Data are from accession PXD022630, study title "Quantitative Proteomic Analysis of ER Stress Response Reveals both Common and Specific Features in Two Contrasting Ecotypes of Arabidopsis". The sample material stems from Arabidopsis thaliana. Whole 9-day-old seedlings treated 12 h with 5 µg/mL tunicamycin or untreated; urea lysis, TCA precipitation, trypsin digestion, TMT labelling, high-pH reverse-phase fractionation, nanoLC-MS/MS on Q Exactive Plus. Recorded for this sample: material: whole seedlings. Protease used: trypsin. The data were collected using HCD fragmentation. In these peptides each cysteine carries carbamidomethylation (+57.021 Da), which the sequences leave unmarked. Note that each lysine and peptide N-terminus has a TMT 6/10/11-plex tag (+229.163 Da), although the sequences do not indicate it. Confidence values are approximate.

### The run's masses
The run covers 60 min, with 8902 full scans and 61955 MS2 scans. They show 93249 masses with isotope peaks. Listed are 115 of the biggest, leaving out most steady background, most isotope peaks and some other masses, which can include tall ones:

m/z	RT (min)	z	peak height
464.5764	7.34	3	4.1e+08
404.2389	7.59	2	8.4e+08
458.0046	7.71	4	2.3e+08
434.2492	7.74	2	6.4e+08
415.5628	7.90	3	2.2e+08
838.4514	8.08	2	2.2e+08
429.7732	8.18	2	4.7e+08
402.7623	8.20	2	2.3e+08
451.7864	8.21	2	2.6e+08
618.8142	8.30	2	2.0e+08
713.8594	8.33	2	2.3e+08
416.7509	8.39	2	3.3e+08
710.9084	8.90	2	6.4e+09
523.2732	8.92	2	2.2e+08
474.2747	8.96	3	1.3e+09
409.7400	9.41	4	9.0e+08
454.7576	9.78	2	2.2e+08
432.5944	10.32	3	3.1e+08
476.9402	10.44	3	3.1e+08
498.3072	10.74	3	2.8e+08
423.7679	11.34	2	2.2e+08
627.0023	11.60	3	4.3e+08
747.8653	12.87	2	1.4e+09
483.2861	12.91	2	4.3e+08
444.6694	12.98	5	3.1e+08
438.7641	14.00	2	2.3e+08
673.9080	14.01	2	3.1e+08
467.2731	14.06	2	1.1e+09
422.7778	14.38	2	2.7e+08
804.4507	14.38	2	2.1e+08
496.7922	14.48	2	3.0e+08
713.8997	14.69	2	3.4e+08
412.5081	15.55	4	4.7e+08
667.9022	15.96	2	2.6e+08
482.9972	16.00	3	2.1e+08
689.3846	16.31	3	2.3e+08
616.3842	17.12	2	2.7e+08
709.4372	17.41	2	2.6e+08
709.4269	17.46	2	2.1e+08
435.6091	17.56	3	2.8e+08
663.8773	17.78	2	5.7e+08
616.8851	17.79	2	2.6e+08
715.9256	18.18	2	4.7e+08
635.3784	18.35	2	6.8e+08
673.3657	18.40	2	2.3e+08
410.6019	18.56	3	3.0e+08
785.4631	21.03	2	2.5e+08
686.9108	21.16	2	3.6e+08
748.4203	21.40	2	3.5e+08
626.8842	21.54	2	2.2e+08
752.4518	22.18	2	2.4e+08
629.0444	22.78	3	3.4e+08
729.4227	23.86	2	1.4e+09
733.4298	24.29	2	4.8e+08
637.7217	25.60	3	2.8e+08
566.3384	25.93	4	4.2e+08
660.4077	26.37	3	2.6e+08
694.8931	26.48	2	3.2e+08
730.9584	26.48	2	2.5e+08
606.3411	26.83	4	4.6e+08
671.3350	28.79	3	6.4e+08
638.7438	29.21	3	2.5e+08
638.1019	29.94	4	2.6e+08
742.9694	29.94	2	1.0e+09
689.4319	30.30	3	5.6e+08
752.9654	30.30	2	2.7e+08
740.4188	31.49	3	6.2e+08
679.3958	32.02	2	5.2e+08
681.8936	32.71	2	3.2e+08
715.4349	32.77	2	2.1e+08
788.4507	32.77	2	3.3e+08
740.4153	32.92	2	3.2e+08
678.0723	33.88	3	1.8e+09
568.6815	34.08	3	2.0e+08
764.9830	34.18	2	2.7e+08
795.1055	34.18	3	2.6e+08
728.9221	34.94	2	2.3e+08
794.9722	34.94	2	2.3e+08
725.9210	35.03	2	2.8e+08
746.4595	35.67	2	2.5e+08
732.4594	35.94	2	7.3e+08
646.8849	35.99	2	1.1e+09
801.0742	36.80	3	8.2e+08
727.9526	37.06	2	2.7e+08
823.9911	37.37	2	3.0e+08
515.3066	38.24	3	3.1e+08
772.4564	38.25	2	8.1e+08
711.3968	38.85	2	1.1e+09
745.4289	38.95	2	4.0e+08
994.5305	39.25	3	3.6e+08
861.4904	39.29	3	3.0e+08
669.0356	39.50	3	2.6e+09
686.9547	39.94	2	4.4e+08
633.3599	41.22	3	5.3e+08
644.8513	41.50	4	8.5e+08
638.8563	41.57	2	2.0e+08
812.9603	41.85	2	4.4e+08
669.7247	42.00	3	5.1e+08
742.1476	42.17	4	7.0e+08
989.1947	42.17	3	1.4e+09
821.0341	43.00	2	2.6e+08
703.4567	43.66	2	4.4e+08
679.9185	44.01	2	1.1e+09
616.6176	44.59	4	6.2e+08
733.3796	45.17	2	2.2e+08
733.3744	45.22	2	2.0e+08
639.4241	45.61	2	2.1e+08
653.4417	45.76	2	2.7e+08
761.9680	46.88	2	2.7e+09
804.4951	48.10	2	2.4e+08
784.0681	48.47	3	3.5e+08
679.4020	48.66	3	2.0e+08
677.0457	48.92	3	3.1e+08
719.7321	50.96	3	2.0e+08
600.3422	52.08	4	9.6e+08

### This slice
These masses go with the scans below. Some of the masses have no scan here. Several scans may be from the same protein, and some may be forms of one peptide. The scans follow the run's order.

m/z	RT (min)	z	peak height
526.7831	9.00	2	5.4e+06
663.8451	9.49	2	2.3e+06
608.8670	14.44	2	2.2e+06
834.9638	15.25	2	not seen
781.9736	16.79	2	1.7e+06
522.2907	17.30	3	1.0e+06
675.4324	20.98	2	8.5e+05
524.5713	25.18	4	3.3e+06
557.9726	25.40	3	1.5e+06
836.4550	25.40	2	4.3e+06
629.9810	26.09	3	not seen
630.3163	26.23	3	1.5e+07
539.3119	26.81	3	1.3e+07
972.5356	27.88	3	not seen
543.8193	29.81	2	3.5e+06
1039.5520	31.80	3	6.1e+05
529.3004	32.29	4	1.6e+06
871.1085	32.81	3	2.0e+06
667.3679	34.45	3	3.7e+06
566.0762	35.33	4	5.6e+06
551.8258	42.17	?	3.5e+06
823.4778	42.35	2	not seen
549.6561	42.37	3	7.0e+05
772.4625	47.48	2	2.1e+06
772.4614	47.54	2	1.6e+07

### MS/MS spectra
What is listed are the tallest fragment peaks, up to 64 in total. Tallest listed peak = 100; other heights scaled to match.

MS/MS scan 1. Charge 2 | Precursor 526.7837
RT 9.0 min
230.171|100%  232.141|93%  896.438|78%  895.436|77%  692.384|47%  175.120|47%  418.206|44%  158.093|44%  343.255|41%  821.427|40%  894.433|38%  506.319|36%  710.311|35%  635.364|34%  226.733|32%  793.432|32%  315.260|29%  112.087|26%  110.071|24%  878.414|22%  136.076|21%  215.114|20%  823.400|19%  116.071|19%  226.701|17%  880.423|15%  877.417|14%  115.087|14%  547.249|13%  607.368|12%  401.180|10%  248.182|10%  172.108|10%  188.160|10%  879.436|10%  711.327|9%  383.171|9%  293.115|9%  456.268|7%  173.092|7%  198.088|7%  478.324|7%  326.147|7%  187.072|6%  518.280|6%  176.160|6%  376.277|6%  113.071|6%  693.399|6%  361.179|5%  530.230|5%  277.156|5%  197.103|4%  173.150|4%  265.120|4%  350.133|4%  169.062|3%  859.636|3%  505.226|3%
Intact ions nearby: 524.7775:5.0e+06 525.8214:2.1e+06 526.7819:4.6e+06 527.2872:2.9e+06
Ranked matches:
* LYEGEGR (confidence 90%)
Protein: Glutathione reductase, cytosolic (At3g24170, P48641)
Annotated peaks: 175.120: y_1; 232.141: y_2; 418.206: y_4; 547.249: y_5; 710.311: y_6; 343.255: b_1; 506.319: b_2; 635.364: b_3; 692.384: b_4; 821.427: b_5; 158.093: y_1-NH3; 215.114: y_2-NH3; 401.180: y_4-NH3; 265.120: y_5-H2O++; 315.260: a_1; 478.324: a_2; 607.368: a_3; 793.432: a_5; 169.062: int(EG-H2O); 187.072: int(EG); 293.115: int(YE); 350.133: int(YEG); 112.087: Imm-R-NH3; 136.076: Imm-Y; 230.171: tag ion; 693.399: b_4 13C

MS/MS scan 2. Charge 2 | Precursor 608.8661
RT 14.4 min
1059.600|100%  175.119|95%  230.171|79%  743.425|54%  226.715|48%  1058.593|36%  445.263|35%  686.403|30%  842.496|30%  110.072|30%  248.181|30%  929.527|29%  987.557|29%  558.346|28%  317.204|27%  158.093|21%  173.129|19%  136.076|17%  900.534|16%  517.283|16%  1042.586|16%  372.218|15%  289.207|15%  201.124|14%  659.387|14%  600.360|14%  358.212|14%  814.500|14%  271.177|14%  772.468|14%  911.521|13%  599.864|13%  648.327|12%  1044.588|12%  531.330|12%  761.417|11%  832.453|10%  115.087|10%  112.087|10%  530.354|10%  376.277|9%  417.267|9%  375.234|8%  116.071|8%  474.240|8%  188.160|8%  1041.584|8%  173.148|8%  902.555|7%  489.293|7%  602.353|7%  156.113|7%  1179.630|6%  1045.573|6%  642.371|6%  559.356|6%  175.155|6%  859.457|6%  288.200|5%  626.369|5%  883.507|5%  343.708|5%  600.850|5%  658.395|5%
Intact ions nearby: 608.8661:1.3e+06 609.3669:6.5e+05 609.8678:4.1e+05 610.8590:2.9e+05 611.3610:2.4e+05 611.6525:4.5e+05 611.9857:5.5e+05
Ranked matches:
* SQLQGVSLR (confidence 90%)
Protein: Vacuolar protein sorting-associated protein 2 homolog 1 (VPS2.1, Q9SKI2)
Annotated peaks: 175.119: y_1; 288.200: y_2; 375.234: y_3; 531.330: y_5; 659.387: y_6; 772.468: y_7; 900.534: y_8; 317.204: b_1; 445.263: b_2; 558.346: b_3; 686.403: b_4; 743.425: b_5; 842.496: b_6; 929.527: b_7; 158.093: y_1-NH3; 271.177: y_2-NH3; 358.212: y_3-NH3; 883.507: y_8-NH3; 911.521: b_7-H2O; 289.207: a_1; 417.267: a_2; 530.354: a_3; 814.500: a_6; 599.864: precursor-H2O++; 600.360: precursor-NH3++; 173.129: int(SL-CO); 201.124: int(SL); 112.087: Imm-R-NH3; 230.171: tag ion; 559.356: b_3 13C

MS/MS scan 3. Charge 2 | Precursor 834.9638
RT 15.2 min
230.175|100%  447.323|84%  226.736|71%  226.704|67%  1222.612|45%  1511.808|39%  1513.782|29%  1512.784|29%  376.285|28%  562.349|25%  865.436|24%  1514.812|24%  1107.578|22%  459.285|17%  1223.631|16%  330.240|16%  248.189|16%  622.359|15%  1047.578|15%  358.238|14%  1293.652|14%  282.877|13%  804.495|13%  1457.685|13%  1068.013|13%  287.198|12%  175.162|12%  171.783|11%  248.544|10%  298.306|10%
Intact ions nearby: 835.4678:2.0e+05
Ranked matches:
* GATYGGELEDAK (confidence 99%)
Protein: Glutathione reductase, cytosolic (At3g24170, P48641)
Annotated peaks: 376.285: y_1; 447.323: y_2; 562.349: y_3; 804.495: y_5; 1047.578: y_8; 287.198: b_1; 358.238: b_2; 459.285: b_3; 622.359: b_4; 865.436: b_7; 1107.578: b_9; 1222.612: b_10; 1293.652: b_11; 330.240: a_2; 230.175: tag ion; 1223.631: b_10 13C

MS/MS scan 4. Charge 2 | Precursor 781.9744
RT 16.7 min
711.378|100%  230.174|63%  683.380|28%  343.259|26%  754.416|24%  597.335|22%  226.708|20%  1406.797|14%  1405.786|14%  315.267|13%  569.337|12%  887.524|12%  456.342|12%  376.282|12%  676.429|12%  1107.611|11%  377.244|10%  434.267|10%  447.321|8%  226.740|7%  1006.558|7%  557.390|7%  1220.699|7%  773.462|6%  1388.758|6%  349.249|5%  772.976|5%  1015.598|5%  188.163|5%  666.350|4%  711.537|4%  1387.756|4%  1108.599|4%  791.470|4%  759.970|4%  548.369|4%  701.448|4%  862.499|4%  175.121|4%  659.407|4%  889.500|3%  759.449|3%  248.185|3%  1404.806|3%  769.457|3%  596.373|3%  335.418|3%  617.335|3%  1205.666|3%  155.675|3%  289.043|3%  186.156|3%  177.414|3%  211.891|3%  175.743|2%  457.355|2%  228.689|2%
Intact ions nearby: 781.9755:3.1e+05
Ranked matches:
* LITGSADQTAK (confidence 99%)
Protein: Eukaryotic translation initiation factor 3 subunit I (TIF3I1, Q38884)
Annotated peaks: 376.282: y_1; 447.321: y_2; 548.369: y_3; 676.429: y_4; 791.470: y_5; 862.499: y_6; 1006.558: y_8; 1107.611: y_9; 1220.699: y_10; 343.259: b_1; 456.342: b_2; 557.390: b_3; 701.448: b_5; 887.524: b_7; 1015.598: b_8; 659.407: y_4-NH3; 315.267: a_1; 772.976: precursor-H2O++; 773.462: precursor-NH3++; 230.174: tag ion; 1108.599: y_9 13C

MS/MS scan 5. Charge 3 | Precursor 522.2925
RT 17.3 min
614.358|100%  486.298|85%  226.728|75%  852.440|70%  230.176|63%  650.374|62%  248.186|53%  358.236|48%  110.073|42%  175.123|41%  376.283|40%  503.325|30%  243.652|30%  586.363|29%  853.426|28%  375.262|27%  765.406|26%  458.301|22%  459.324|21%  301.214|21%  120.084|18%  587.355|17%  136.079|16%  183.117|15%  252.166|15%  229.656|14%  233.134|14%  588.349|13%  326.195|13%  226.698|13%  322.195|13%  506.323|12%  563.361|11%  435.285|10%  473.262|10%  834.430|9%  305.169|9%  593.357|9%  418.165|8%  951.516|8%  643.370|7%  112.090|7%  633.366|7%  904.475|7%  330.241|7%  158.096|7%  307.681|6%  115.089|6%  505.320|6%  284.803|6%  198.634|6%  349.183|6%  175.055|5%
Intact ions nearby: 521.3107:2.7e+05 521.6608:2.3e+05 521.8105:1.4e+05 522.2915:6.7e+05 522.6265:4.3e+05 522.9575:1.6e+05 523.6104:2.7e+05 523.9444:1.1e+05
Ranked matches:
* AGQQVSDGSALFR (confidence 99%)
Protein: Methylcrotonoyl-CoA carboxylase subunit alpha, mitochondrial (MCCA, Q42523)
Annotated peaks: 175.123: y_1; 322.195: y_2; 435.285: y_3; 506.323: y_4; 593.357: y_5; 650.374: y_6; 765.406: y_7; 852.440: y_8; 951.516: y_9; 301.214: b_1; 358.236: b_2; 486.298: b_3; 614.358: b_4; 158.096: y_1-NH3; 305.169: y_2-NH3; 834.430: y_8-H2O; 330.241: a_2; 458.301: a_3; 586.363: a_4; 112.090: Imm-R-NH3; 120.084: Imm-F; 230.176: tag ion

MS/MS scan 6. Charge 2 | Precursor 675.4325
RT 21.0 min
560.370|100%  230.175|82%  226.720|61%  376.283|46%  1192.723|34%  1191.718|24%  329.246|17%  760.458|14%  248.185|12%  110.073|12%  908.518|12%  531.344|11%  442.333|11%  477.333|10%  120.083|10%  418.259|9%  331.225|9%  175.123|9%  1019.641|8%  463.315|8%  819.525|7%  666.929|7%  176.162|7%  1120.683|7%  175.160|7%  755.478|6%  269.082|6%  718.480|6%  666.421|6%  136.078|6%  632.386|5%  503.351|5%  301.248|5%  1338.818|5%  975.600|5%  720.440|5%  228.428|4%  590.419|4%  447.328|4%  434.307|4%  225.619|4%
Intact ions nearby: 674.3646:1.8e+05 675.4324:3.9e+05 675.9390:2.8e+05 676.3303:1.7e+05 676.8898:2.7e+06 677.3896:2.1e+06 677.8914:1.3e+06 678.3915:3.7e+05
Ranked matches:
* TSLTQLTK (confidence 99%)
Protein: Glutathione reductase, cytosolic (At3g24170, P48641)
Annotated peaks: 376.283: y_1; 477.333: y_2; 590.419: y_3; 718.480: y_4; 819.525: y_5; 1019.641: y_7; 331.225: b_1; 418.259: b_2; 531.344: b_3; 632.386: b_4; 760.458: b_5; 503.351: a_3; 666.929: precursor-NH3++; 230.175: tag ion

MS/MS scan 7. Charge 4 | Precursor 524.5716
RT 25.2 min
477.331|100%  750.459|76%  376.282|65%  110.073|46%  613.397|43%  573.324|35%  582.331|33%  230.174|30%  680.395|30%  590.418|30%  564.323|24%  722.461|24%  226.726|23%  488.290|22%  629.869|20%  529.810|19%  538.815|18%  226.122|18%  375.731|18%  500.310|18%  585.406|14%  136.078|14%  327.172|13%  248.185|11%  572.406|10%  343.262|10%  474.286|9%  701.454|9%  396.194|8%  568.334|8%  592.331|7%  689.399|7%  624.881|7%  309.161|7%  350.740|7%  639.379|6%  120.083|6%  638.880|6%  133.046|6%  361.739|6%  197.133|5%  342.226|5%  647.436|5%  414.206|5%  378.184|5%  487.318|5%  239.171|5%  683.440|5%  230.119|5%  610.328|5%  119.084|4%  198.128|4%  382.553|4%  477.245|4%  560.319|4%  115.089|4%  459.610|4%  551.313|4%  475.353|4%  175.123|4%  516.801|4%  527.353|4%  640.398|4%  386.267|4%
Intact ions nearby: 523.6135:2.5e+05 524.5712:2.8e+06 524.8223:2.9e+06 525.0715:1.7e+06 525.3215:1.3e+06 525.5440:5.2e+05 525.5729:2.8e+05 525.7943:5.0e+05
Relative to scan 6, the neutral mass is about 745.41 Da heavier. The peaks in common include that scan's y_1, y_2 and y_3.
Ranked matches:
* GVNLHPQTSLTQLTK (confidence 99%)
Protein: Glutathione reductase, cytosolic (At3g24170, P48641)
Annotated peaks: 376.282: y_1; 477.331: y_2; 239.171: y_2++; 590.418: y_3; 624.881: y_9++; 386.267: b_2; 500.310: b_3; 613.397: b_4; 750.459: b_5; 375.731: b_5++; 488.290: b_7++; 538.815: b_8++; 582.331: b_9++; 638.880: b_10++; 689.399: b_11++; 572.406: y_3-H2O; 701.454: y_4-NH3; 350.740: y_4-H2O++; 529.810: b_8-H2O++; 573.324: b_9-H2O++; 629.869: b_10-H2O++; 680.395: b_11-H2O++; 585.406: a_4; 722.461: a_5; 198.128: int(PQ-CO); 226.122: int(PQ); 230.119: int(QT); 309.161: int(PQT-H2O); 327.172: int(PQT); 414.206: int(PQTS); 110.073: Imm-H; 230.174: tag ion; 639.379: b_10++ 13C

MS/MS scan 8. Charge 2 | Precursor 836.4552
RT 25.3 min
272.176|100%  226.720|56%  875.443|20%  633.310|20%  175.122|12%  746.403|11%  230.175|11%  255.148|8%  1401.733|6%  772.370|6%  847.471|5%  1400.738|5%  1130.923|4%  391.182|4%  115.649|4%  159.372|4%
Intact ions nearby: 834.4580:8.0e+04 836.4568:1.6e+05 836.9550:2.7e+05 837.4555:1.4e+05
Ranked matches:
* SNSDLEPSILDPR (confidence 90%)
Protein: Nitrate reductase [NADH] 1 (NIA1, P11832)
Annotated peaks: 175.122: y_1; 272.176: y_2; 633.310: b_4; 746.403: b_5; 875.443: b_6; 1400.738: b_11; 255.148: y_2-NH3; 230.175: tag ion; 1401.733: b_11 13C

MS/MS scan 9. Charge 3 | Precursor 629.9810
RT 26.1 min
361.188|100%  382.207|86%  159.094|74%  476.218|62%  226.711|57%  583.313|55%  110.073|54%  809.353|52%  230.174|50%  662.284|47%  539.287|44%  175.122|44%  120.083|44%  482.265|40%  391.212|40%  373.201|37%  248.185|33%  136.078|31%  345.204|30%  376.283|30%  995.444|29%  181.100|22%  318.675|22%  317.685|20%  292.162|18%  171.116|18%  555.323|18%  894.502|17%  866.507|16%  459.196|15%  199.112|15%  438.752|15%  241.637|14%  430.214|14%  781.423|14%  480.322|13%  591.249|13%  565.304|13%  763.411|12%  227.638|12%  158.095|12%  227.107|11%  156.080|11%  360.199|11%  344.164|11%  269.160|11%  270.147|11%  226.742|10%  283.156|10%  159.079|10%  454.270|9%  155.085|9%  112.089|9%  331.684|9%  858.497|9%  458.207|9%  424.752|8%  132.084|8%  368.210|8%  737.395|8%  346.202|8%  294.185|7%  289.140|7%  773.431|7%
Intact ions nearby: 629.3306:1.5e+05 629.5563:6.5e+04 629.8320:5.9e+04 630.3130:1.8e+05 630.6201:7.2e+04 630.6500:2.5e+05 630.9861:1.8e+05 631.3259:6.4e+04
Ranked matches:
* DHTPTLWFADNGER (confidence 95%)
Protein: Eukaryotic translation initiation factor 3 subunit I (TIF3I1, Q38884)
Annotated peaks: 175.122: y_1; 361.188: y_3; 181.100: y_3++; 345.204: b_1; 482.265: b_2; 241.637: b_2++; 583.313: b_3; 292.162: b_3++; 781.423: b_5; 391.212: b_5++; 894.502: b_6; 158.095: y_1-NH3; 344.164: y_3-NH3; 458.207: y_4-NH3; 565.304: b_3-H2O; 283.156: b_3-H2O++; 331.684: b_4-H2O++; 763.411: b_5-H2O; 382.207: b_5-H2O++; 438.752: b_6-H2O++; 454.270: a_2; 555.323: a_3; 866.507: a_6; 171.116: int(TP-CO); 199.112: int(TP); 110.073: Imm-H; 112.089: Imm-R-NH3; 120.083: Imm-F; 159.094: Imm-W; 230.174: tag ion; 346.202: b_1 13C

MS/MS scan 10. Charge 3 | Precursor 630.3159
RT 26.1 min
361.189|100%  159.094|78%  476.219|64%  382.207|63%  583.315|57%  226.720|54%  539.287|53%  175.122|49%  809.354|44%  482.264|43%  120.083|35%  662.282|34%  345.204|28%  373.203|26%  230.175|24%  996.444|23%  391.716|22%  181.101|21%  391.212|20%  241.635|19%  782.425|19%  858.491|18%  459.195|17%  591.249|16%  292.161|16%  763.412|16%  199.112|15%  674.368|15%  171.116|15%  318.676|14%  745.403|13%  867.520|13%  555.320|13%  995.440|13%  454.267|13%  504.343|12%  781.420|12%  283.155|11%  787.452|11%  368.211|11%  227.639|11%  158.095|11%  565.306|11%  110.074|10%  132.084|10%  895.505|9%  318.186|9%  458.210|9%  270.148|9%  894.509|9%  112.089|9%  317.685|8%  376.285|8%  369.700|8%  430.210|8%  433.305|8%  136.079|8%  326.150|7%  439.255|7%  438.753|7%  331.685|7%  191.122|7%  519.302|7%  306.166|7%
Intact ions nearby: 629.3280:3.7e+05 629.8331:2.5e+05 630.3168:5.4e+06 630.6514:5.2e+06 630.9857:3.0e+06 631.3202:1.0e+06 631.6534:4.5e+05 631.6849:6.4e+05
Against scan 9, this peptide measures about 1.00 Da heavier. Shared peaks include that scan's b_3, b_3++, b_5, b_5++, b_6, y_1, y_3 and y_3++.
Ranked matches:
* DHTPTLWFADN[+0.9840]GER (confidence 99%)
Protein: Eukaryotic translation initiation factor 3 subunit I (TIF3I1, Q38884)
Annotated peaks: 175.122: y_1; 361.189: y_3; 181.101: y_3++; 476.219: y_4; 591.249: y_5; 662.282: y_6; 809.354: y_7; 995.440: y_8; 345.204: b_1; 482.264: b_2; 241.635: b_2++; 583.315: b_3; 292.161: b_3++; 781.420: b_5; 391.212: b_5++; 894.509: b_6; 158.095: y_1-NH3; 458.210: y_4-H2O; 459.195: y_4-NH3; 565.306: b_3-H2O; 283.155: b_3-H2O++; 331.685: b_4-H2O++; 763.412: b_5-H2O; 382.207: b_5-H2O++; 438.753: b_6-H2O++; 454.267: a_2; 555.320: a_3; 171.116: int(TP-CO); 199.112: int(TP); 110.074: Imm-H; 112.089: Imm-R-NH3; 120.083: Imm-F; 159.094: Imm-W; 230.175: tag ion; 439.255: b_6-H2O++ 13C; 895.505: b_6 13C

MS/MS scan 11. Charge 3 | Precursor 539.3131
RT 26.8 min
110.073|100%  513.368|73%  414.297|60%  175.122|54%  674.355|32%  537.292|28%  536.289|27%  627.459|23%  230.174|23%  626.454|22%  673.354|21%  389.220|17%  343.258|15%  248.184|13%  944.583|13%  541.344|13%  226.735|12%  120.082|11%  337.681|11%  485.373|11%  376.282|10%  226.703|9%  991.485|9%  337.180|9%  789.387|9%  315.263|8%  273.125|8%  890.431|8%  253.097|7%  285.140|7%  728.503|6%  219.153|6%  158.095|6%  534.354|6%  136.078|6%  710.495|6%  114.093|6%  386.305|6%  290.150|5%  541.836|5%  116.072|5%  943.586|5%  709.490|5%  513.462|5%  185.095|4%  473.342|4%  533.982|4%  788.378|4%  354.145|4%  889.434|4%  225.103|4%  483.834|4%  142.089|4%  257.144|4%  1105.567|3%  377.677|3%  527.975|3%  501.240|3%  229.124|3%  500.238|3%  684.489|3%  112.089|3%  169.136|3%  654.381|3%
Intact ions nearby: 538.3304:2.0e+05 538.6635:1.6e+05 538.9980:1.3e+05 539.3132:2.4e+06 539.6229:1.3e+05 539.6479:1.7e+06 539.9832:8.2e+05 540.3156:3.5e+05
Ranked matches:
* LAVITTDHFVDR (confidence 99%)
Protein: Eukaryotic translation initiation factor 3 subunit I (TIF3I1, Q38884)
Annotated peaks: 175.122: y_1; 290.150: y_2; 389.220: y_3; 536.289: y_4; 673.354: y_5; 337.180: y_5++; 788.378: y_6; 889.434: y_7; 343.258: b_1; 414.297: b_2; 513.368: b_3; 626.454: b_4; 943.586: b_7; 158.095: y_1-NH3; 273.125: y_2-NH3; 709.490: b_5-H2O; 315.263: a_1; 386.305: a_2; 485.373: a_3; 225.103: int(DH-CO); 253.097: int(DH); 257.144: int(HF-CO); 285.140: int(HF); 354.145: int(TDH); 110.073: Imm-H; 112.089: Imm-R-NH3; 120.082: Imm-F; 230.174: tag ion

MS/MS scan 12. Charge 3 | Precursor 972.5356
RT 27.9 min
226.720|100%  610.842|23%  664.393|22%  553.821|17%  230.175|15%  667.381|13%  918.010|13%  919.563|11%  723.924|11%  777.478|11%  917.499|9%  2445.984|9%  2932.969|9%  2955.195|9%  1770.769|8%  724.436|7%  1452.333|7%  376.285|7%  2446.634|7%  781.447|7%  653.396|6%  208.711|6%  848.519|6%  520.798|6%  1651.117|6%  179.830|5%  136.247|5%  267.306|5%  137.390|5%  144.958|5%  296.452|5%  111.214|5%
Ranked matches:
* KSESTDNLLNSADYAALGGSSK (confidence 90%)
Protein: peroxidase (AT9943_LOCUS23225, A0A7G2FN37)
Annotated peaks: 376.285: y_1; 664.393: y_5; 777.478: y_6; 848.519: y_7; 919.563: y_8; 553.821: b_6++; 610.842: b_7++; 667.381: b_8++; 723.924: b_9++; 917.499: b_13++; 230.175: tag ion; 724.436: b_9++ 13C; 918.010: b_13++ 13C

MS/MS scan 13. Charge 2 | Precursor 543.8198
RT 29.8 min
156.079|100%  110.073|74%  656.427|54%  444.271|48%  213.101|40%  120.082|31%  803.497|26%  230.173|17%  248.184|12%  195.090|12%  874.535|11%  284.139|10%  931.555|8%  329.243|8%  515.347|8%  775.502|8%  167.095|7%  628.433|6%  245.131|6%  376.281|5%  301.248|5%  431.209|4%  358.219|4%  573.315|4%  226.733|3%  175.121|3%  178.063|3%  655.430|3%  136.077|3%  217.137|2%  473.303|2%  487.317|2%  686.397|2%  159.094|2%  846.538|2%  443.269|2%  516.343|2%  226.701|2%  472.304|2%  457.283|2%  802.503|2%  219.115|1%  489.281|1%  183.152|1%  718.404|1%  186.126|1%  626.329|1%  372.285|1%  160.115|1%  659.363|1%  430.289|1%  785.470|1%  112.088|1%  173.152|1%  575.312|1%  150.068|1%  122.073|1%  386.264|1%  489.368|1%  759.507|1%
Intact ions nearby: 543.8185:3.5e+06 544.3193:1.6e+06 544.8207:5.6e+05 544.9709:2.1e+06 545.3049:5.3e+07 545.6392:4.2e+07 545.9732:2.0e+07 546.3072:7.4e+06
Ranked matches:
* VDVIFAGH (confidence 99%)
Protein: Bifunctional purple acid phosphatase 26 (PAP26, Q949Y3)
Annotated peaks: 156.079: y_1; 213.101: y_2; 284.139: y_3; 431.209: y_4; 329.243: b_1; 444.271: b_2; 656.427: b_4; 803.497: b_5; 874.535: b_6; 931.555: b_7; 195.090: y_2-H2O; 301.248: a_1; 515.347: a_3; 628.433: a_4; 775.502: a_5; 846.538: a_6; 219.115: int(FA); 110.073: Imm-H; 120.082: Imm-F; 230.173: tag ion; 516.343: a_3 13C

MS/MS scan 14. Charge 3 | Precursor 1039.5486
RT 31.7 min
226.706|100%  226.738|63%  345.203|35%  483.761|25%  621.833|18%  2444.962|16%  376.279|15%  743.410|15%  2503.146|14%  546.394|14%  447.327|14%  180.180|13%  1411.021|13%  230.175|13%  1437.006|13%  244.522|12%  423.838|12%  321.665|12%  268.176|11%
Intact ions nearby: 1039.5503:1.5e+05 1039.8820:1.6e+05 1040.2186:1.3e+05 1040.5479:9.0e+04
Ranked matches: unknown

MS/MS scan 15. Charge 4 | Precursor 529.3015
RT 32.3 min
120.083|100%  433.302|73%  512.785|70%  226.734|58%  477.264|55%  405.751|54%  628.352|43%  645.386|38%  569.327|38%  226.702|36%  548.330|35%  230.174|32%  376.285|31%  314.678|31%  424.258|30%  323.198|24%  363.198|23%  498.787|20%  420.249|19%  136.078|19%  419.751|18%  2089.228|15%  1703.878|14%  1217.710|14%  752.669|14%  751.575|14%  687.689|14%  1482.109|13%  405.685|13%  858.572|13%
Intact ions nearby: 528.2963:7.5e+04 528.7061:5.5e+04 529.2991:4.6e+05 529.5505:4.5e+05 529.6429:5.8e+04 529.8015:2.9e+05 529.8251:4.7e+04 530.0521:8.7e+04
Ranked matches:
* GHFGPIN[+0.9840]ALAFNPDGK (confidence 95%)
Protein: Eukaryotic translation initiation factor 3 subunit I (TIF3I1, Q38884)
Annotated peaks: 376.285: y_1; 433.302: y_2; 548.330: y_3; 645.386: y_4; 323.198: y_4++; 424.258: b_2; 628.352: b_4; 314.678: b_4++; 419.751: b_6++; 477.264: b_7++; 512.785: b_8++; 569.327: b_9++; 120.083: Imm-F; 230.174: tag ion; 420.249: b_6++ 13C

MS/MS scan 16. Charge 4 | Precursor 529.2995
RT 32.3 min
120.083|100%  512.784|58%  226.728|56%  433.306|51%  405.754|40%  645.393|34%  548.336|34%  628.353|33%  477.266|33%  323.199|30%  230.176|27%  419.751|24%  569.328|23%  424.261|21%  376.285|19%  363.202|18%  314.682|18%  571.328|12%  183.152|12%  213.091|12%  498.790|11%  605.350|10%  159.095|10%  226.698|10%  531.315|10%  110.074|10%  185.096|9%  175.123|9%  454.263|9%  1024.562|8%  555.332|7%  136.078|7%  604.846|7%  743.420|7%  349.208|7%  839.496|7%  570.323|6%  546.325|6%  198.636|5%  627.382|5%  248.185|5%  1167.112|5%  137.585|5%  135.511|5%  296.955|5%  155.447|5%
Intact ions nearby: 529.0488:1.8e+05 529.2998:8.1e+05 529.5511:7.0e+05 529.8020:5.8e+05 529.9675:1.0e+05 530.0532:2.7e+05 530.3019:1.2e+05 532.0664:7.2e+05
The same precursor as scan 15 and at about the same time. Recurring here: scan 15's b_7++, b_8++, b_9++, y_1, y_2, y_3, y_4 and y_4++.
Ranked matches:
* GHFGPIN[+0.9840]ALAFNPDGK (confidence 98%)
Protein: Eukaryotic translation initiation factor 3 subunit I (TIF3I1, Q38884)
Annotated peaks: 376.285: y_1; 433.306: y_2; 548.336: y_3; 645.393: y_4; 323.199: y_4++; 424.261: b_2; 571.328: b_3; 628.353: b_4; 314.682: b_4++; 363.202: b_5++; 419.751: b_6++; 477.266: b_7++; 1024.562: b_8; 512.784: b_8++; 569.328: b_9++; 604.846: b_10++; 531.315: y_3-NH3; 627.382: y_4-H2O; 185.096: int(PD-CO); 213.091: int(PD); 110.074: Imm-H; 120.083: Imm-F; 230.176: tag ion; 605.350: b_10++ 13C

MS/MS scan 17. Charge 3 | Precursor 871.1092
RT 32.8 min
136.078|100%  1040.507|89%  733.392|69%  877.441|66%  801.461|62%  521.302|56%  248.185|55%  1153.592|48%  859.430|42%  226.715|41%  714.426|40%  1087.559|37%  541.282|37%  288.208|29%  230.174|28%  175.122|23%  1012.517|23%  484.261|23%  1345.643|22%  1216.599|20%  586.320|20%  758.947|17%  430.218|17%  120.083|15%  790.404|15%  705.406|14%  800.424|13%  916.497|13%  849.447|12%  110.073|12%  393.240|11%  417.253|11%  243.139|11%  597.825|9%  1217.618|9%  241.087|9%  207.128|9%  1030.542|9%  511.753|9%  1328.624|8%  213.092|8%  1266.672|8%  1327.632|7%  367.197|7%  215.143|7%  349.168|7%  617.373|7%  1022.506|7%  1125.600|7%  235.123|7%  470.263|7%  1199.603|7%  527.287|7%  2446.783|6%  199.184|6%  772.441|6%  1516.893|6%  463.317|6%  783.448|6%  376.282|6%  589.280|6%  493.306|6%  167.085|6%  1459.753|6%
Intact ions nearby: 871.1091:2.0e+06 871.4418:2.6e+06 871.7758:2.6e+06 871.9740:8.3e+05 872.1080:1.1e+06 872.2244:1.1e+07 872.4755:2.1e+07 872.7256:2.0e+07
Ranked matches:
* YQPDGSYLIEEGNDSPSLELR (confidence 99%)
Protein: Methylcrotonoyl-CoA carboxylase subunit alpha, mitochondrial (MCCA, Q42523)
Annotated peaks: 175.122: y_1; 288.208: y_2; 417.253: y_3; 617.373: y_5; 714.426: y_6; 801.461: y_7; 916.497: y_8; 1030.542: y_9; 1087.559: y_10; 1216.599: y_11; 1345.643: y_12; 393.240: b_1; 521.302: b_2; 733.392: b_4; 790.404: b_5; 877.441: b_6; 1040.507: b_7; 1153.592: b_8; 1266.672: b_9; 783.448: y_7-H2O; 1012.517: y_9-H2O; 1327.632: y_12-H2O; 1328.624: y_12-NH3; 859.430: b_6-H2O; 1022.506: b_7-H2O; 493.306: a_2; 849.447: a_6; 1125.600: a_8; 213.092: int(PD); 215.143: int(IE-CO); 243.139: int(IE); 136.078: Imm-Y; 230.174: tag ion; 1217.618: y_11 13C

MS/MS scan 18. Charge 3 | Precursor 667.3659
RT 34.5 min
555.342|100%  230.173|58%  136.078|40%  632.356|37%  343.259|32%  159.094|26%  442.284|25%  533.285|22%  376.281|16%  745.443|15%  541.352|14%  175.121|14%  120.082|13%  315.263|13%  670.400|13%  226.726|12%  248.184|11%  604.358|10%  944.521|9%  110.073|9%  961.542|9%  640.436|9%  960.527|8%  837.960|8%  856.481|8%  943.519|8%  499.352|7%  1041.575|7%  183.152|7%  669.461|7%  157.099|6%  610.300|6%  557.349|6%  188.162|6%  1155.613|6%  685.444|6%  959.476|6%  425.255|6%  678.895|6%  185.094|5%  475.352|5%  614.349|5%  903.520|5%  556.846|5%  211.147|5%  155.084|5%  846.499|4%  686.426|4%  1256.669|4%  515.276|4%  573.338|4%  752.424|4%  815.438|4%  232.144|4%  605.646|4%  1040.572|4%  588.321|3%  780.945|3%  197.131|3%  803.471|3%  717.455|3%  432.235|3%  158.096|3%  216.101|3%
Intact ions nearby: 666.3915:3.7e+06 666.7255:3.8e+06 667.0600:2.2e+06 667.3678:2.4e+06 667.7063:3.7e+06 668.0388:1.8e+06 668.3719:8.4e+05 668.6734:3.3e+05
Ranked matches:
* DSTVITGGPSWEVPLGR (confidence 99%)
Protein: peroxidase (AT9943_LOCUS23225, A0A7G2FN37)
Annotated peaks: 175.121: y_1; 232.144: y_2; 442.284: y_4; 541.352: y_5; 670.400: y_6; 856.481: y_7; 943.519: y_8; 1040.572: y_9; 432.235: b_2; 533.285: b_3; 632.356: b_4; 745.443: b_5; 846.499: b_6; 903.520: b_7; 960.527: b_8; 158.096: y_1-NH3; 425.255: y_4-NH3; 515.276: b_3-H2O; 614.349: b_4-H2O; 604.358: a_4; 717.455: a_5; 216.101: int(TGG); 159.094: Imm-W; 230.173: tag ion; 944.521: y_8 13C; 961.542: b_8 13C

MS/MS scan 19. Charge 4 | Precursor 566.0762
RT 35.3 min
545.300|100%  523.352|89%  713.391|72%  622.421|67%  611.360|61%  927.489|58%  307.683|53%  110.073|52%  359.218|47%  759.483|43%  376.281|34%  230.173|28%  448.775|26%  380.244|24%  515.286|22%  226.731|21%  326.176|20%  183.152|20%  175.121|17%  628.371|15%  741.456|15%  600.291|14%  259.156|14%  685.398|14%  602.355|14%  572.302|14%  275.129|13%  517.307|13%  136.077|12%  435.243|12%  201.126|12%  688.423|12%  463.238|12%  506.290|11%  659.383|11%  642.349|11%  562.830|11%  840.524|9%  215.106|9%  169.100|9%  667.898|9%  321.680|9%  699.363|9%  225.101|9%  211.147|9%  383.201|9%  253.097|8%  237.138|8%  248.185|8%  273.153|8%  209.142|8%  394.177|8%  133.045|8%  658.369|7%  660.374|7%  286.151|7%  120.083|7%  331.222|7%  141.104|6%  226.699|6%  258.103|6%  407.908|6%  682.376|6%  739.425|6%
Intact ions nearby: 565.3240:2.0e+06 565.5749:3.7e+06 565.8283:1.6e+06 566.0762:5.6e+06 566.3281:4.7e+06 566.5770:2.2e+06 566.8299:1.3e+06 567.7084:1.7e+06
Ranked matches:
* EWPAVDIPLDHHVFK (confidence 99%)
Protein: Bifunctional purple acid phosphatase 26 (PAP26, Q949Y3)
Annotated peaks: 376.281: y_1; 523.352: y_2; 622.421: y_3; 759.483: y_4; 380.244: y_4++; 448.775: y_5++; 506.290: y_6++; 562.830: y_7++; 611.360: y_8++; 407.908: y_8+++; 667.898: y_9++; 359.218: b_1; 545.300: b_2; 642.349: b_3; 713.391: b_4; 927.489: b_6; 602.355: y_8-H2O++; 659.383: y_9-NH3++; 331.222: a_1; 517.307: a_2; 685.398: a_4; 141.104: int(PA-CO); 169.100: int(PA); 183.152: int(IP-CO); 209.142: int(HV-CO); 211.147: int(IP); 215.106: int(VD); 225.101: int(DH-CO); 237.138: int(HV); 253.097: int(DH); 275.129: int(HH); 326.176: int(DIP); 383.201: int(PAVD); 463.238: int(PLDH); 600.291: int(PLDHH); 699.363: int(PLDHHV); 110.073: Imm-H; 120.083: Imm-F; 230.173: tag ion

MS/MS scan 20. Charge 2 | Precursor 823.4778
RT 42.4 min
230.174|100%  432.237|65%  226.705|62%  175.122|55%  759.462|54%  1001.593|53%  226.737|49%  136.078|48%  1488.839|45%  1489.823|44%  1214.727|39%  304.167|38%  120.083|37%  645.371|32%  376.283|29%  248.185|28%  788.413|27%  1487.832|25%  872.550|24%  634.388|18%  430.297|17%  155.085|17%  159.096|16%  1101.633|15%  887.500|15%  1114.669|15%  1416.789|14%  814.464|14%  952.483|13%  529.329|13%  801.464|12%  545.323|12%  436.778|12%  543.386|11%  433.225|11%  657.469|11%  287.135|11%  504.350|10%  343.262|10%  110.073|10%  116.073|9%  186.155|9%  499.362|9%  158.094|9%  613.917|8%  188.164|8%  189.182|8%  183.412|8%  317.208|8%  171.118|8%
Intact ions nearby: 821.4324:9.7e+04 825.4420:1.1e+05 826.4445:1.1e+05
Ranked matches:
* SDITLIELVEER (confidence 99%)
Protein: Alpha-taxilin-like protein (At5g50840, F4KAG0)
Annotated peaks: 175.122: y_1; 304.167: y_2; 645.371: y_5; 887.500: y_7; 1101.633: y_9; 1214.727: y_10; 317.208: b_1; 432.237: b_2; 545.323: b_3; 759.462: b_5; 872.550: b_6; 1001.593: b_7; 1114.669: b_8; 158.094: y_1-NH3; 814.464: precursor-H2O++; 230.174: tag ion

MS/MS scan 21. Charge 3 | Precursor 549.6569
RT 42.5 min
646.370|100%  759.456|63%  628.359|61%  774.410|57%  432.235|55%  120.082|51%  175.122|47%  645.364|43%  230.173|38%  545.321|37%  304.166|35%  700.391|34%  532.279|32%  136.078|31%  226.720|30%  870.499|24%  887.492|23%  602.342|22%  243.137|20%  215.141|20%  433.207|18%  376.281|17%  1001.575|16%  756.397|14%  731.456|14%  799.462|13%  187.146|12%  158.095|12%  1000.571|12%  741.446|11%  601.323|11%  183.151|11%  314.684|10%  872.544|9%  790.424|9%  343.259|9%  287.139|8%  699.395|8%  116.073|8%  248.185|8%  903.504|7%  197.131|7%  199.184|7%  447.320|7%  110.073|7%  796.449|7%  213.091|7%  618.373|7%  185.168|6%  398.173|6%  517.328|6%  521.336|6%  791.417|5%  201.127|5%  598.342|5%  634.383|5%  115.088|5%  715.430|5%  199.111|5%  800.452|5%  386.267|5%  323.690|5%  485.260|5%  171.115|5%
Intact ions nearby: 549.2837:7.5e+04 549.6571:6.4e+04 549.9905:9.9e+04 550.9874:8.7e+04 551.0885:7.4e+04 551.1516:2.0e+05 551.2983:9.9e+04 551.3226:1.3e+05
Ranked matches:
* SDITLIELVEER via the M+1 peak (confidence 99%)
Protein: Alpha-taxilin-like protein (At5g50840, F4KAG0)
Annotated peaks: 175.122: y_1; 304.166: y_2; 433.207: y_3; 532.279: y_4; 645.364: y_5; 774.410: y_6; 887.492: y_7; 432.235: b_2; 545.321: b_3; 646.370: b_4; 759.456: b_5; 872.544: b_6; 158.095: y_1-NH3; 287.139: y_2-NH3; 756.397: y_6-H2O; 628.359: b_4-H2O; 741.446: b_5-H2O; 517.328: a_3; 618.373: a_4; 731.456: a_5; 187.146: int(IT-CO); 197.131: int(IT-H2O); 215.141: int(IT); 243.137: int(IE); 230.173: tag ion

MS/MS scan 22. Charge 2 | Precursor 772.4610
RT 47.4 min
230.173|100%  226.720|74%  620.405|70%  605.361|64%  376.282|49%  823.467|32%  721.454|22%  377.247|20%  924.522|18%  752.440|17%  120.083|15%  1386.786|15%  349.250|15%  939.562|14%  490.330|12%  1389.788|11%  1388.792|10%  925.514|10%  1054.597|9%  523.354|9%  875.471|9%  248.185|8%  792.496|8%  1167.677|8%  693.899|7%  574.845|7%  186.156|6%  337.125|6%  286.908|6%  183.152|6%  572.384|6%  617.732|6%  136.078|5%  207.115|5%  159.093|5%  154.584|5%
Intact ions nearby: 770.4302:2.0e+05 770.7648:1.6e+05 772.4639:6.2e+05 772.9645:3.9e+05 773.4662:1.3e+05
Ranked matches:
* FLDFATPFK (confidence 99%)
Protein: peroxidase (AT9943_LOCUS23225, A0A7G2FN37)
Annotated peaks: 376.282: y_1; 523.354: y_2; 620.405: y_3; 721.454: y_4; 792.496: y_5; 939.562: y_6; 1054.597: y_7; 1167.677: y_8; 377.247: b_1; 490.330: b_2; 605.361: b_3; 752.440: b_4; 823.467: b_5; 924.522: b_6; 349.250: a_1; 120.083: Imm-F; 230.173: tag ion; 925.514: b_6 13C

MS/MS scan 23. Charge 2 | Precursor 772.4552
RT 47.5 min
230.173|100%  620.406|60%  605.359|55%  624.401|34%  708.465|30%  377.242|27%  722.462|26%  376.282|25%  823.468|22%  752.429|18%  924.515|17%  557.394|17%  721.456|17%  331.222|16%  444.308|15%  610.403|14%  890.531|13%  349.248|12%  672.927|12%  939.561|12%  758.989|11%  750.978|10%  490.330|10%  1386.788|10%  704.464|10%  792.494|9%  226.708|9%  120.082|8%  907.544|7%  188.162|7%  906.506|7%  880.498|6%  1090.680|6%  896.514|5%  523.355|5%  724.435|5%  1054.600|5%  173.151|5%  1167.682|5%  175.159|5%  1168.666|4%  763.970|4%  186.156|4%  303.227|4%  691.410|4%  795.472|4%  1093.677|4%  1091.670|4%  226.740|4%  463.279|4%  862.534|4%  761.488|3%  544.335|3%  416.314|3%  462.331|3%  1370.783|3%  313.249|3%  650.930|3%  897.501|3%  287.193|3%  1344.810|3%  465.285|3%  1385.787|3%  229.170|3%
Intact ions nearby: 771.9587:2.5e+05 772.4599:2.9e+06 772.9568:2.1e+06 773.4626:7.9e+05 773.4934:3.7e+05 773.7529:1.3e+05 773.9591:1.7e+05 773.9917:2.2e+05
Same precursor as scan 22 and at about the same time. The peaks in common include that scan's y_1, y_2, y_3, y_4, y_5, y_6, y_7 and y_8.
Ranked matches:
* FLDFATPFK (confidence 99%)
Protein: peroxidase (AT9943_LOCUS23225, A0A7G2FN37)
Annotated peaks: 376.282: y_1; 523.355: y_2; 620.406: y_3; 721.456: y_4; 792.494: y_5; 939.561: y_6; 1054.600: y_7; 1167.682: y_8; 377.242: b_1; 490.330: b_2; 605.359: b_3; 752.429: b_4; 823.468: b_5; 924.515: b_6; 906.506: b_6-H2O; 349.248: a_1; 462.331: a_2; 724.435: a_4; 795.472: a_5; 896.514: a_6; 120.082: Imm-F; 230.173: tag ion; 1168.666: y_8 13C

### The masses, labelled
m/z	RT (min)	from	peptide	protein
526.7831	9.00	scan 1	LYEGEGR	At3g24170
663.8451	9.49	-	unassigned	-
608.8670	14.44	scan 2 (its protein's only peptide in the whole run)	SQLQGVSLR	VPS2.1 (rests on one peptide)
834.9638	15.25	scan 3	GATYGGELEDAK	At3g24170
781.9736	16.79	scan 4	LITGSADQTAK	TIF3I1
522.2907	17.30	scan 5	AGQQVSDGSALFR	MCCA
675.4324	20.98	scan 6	TSLTQLTK	At3g24170
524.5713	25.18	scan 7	GVNLHPQTSLTQLTK	At3g24170
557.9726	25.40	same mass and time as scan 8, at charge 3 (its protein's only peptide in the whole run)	SNSDLEPSILDPR	NIA1 (rests on one peptide)
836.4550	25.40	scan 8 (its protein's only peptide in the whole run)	SNSDLEPSILDPR	NIA1 (rests on one peptide)
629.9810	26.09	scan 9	DHTPTLWFADNGER	TIF3I1
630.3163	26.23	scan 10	DHTPTLWFADN[+0.9840]GER	TIF3I1
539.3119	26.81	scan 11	LAVITTDHFVDR	TIF3I1
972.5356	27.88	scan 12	KSESTDNLLNSADYAALGGSSK	peroxidase (A0A7G2FN37)
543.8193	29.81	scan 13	VDVIFAGH	PAP26
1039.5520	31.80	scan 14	unassigned	-
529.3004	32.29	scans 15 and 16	GHFGPIN[+0.9840]ALAFNPDGK	TIF3I1
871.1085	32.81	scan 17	YQPDGSYLIEEGNDSPSLELR	MCCA
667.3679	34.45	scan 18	DSTVITGGPSWEVPLGR	peroxidase (A0A7G2FN37)
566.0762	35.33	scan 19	EWPAVDIPLDHHVFK	PAP26
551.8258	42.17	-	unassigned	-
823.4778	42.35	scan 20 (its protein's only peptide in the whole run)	SDITLIELVEER	Alpha-taxilin-like protein (F4KAG0) (rests on one peptide)
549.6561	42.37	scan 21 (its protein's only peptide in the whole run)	SDITLIELVEER via the M+1 peak	Alpha-taxilin-like protein (F4KAG0) (rests on one peptide)
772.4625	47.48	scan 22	FLDFATPFK	peroxidase (A0A7G2FN37)
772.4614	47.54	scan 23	FLDFATPFK	peroxidase (A0A7G2FN37)

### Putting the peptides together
- Scans 1, 3, 6 and 7: 4 peptides of Glutathione reductase, cytosolic (At3g24170, P48641). These scans cover residues 87-98, 141-147 and 258-272 of its 499 residues.
- Scans 4, 9, 10, 11, 15 and 16: 4 peptides of Eukaryotic translation initiation factor 3 subunit I (TIF3I1, Q38884). These scans cover residues 31-44, 67-77, 107-118 and 288-303 of its 328 residues.
- Scans 5 and 17: 2 peptides of Methylcrotonoyl-CoA carboxylase subunit alpha, mitochondrial (MCCA, Q42523). These scans cover residues 572-592 and 719-731 of its 734 residues.
- Scans 12, 18, 22 and 23: 3 peptides of peroxidase (AT9943_LOCUS23225, A0A7G2FN37). These scans cover residues 138-154, 250-258 and 573-594 of its 805 residues.
- Scans 13 and 19: 2 peptides of Bifunctional purple acid phosphatase 26 (PAP26, Q949Y3). These scans cover residues 32-46 and 342-349 of its 475 residues.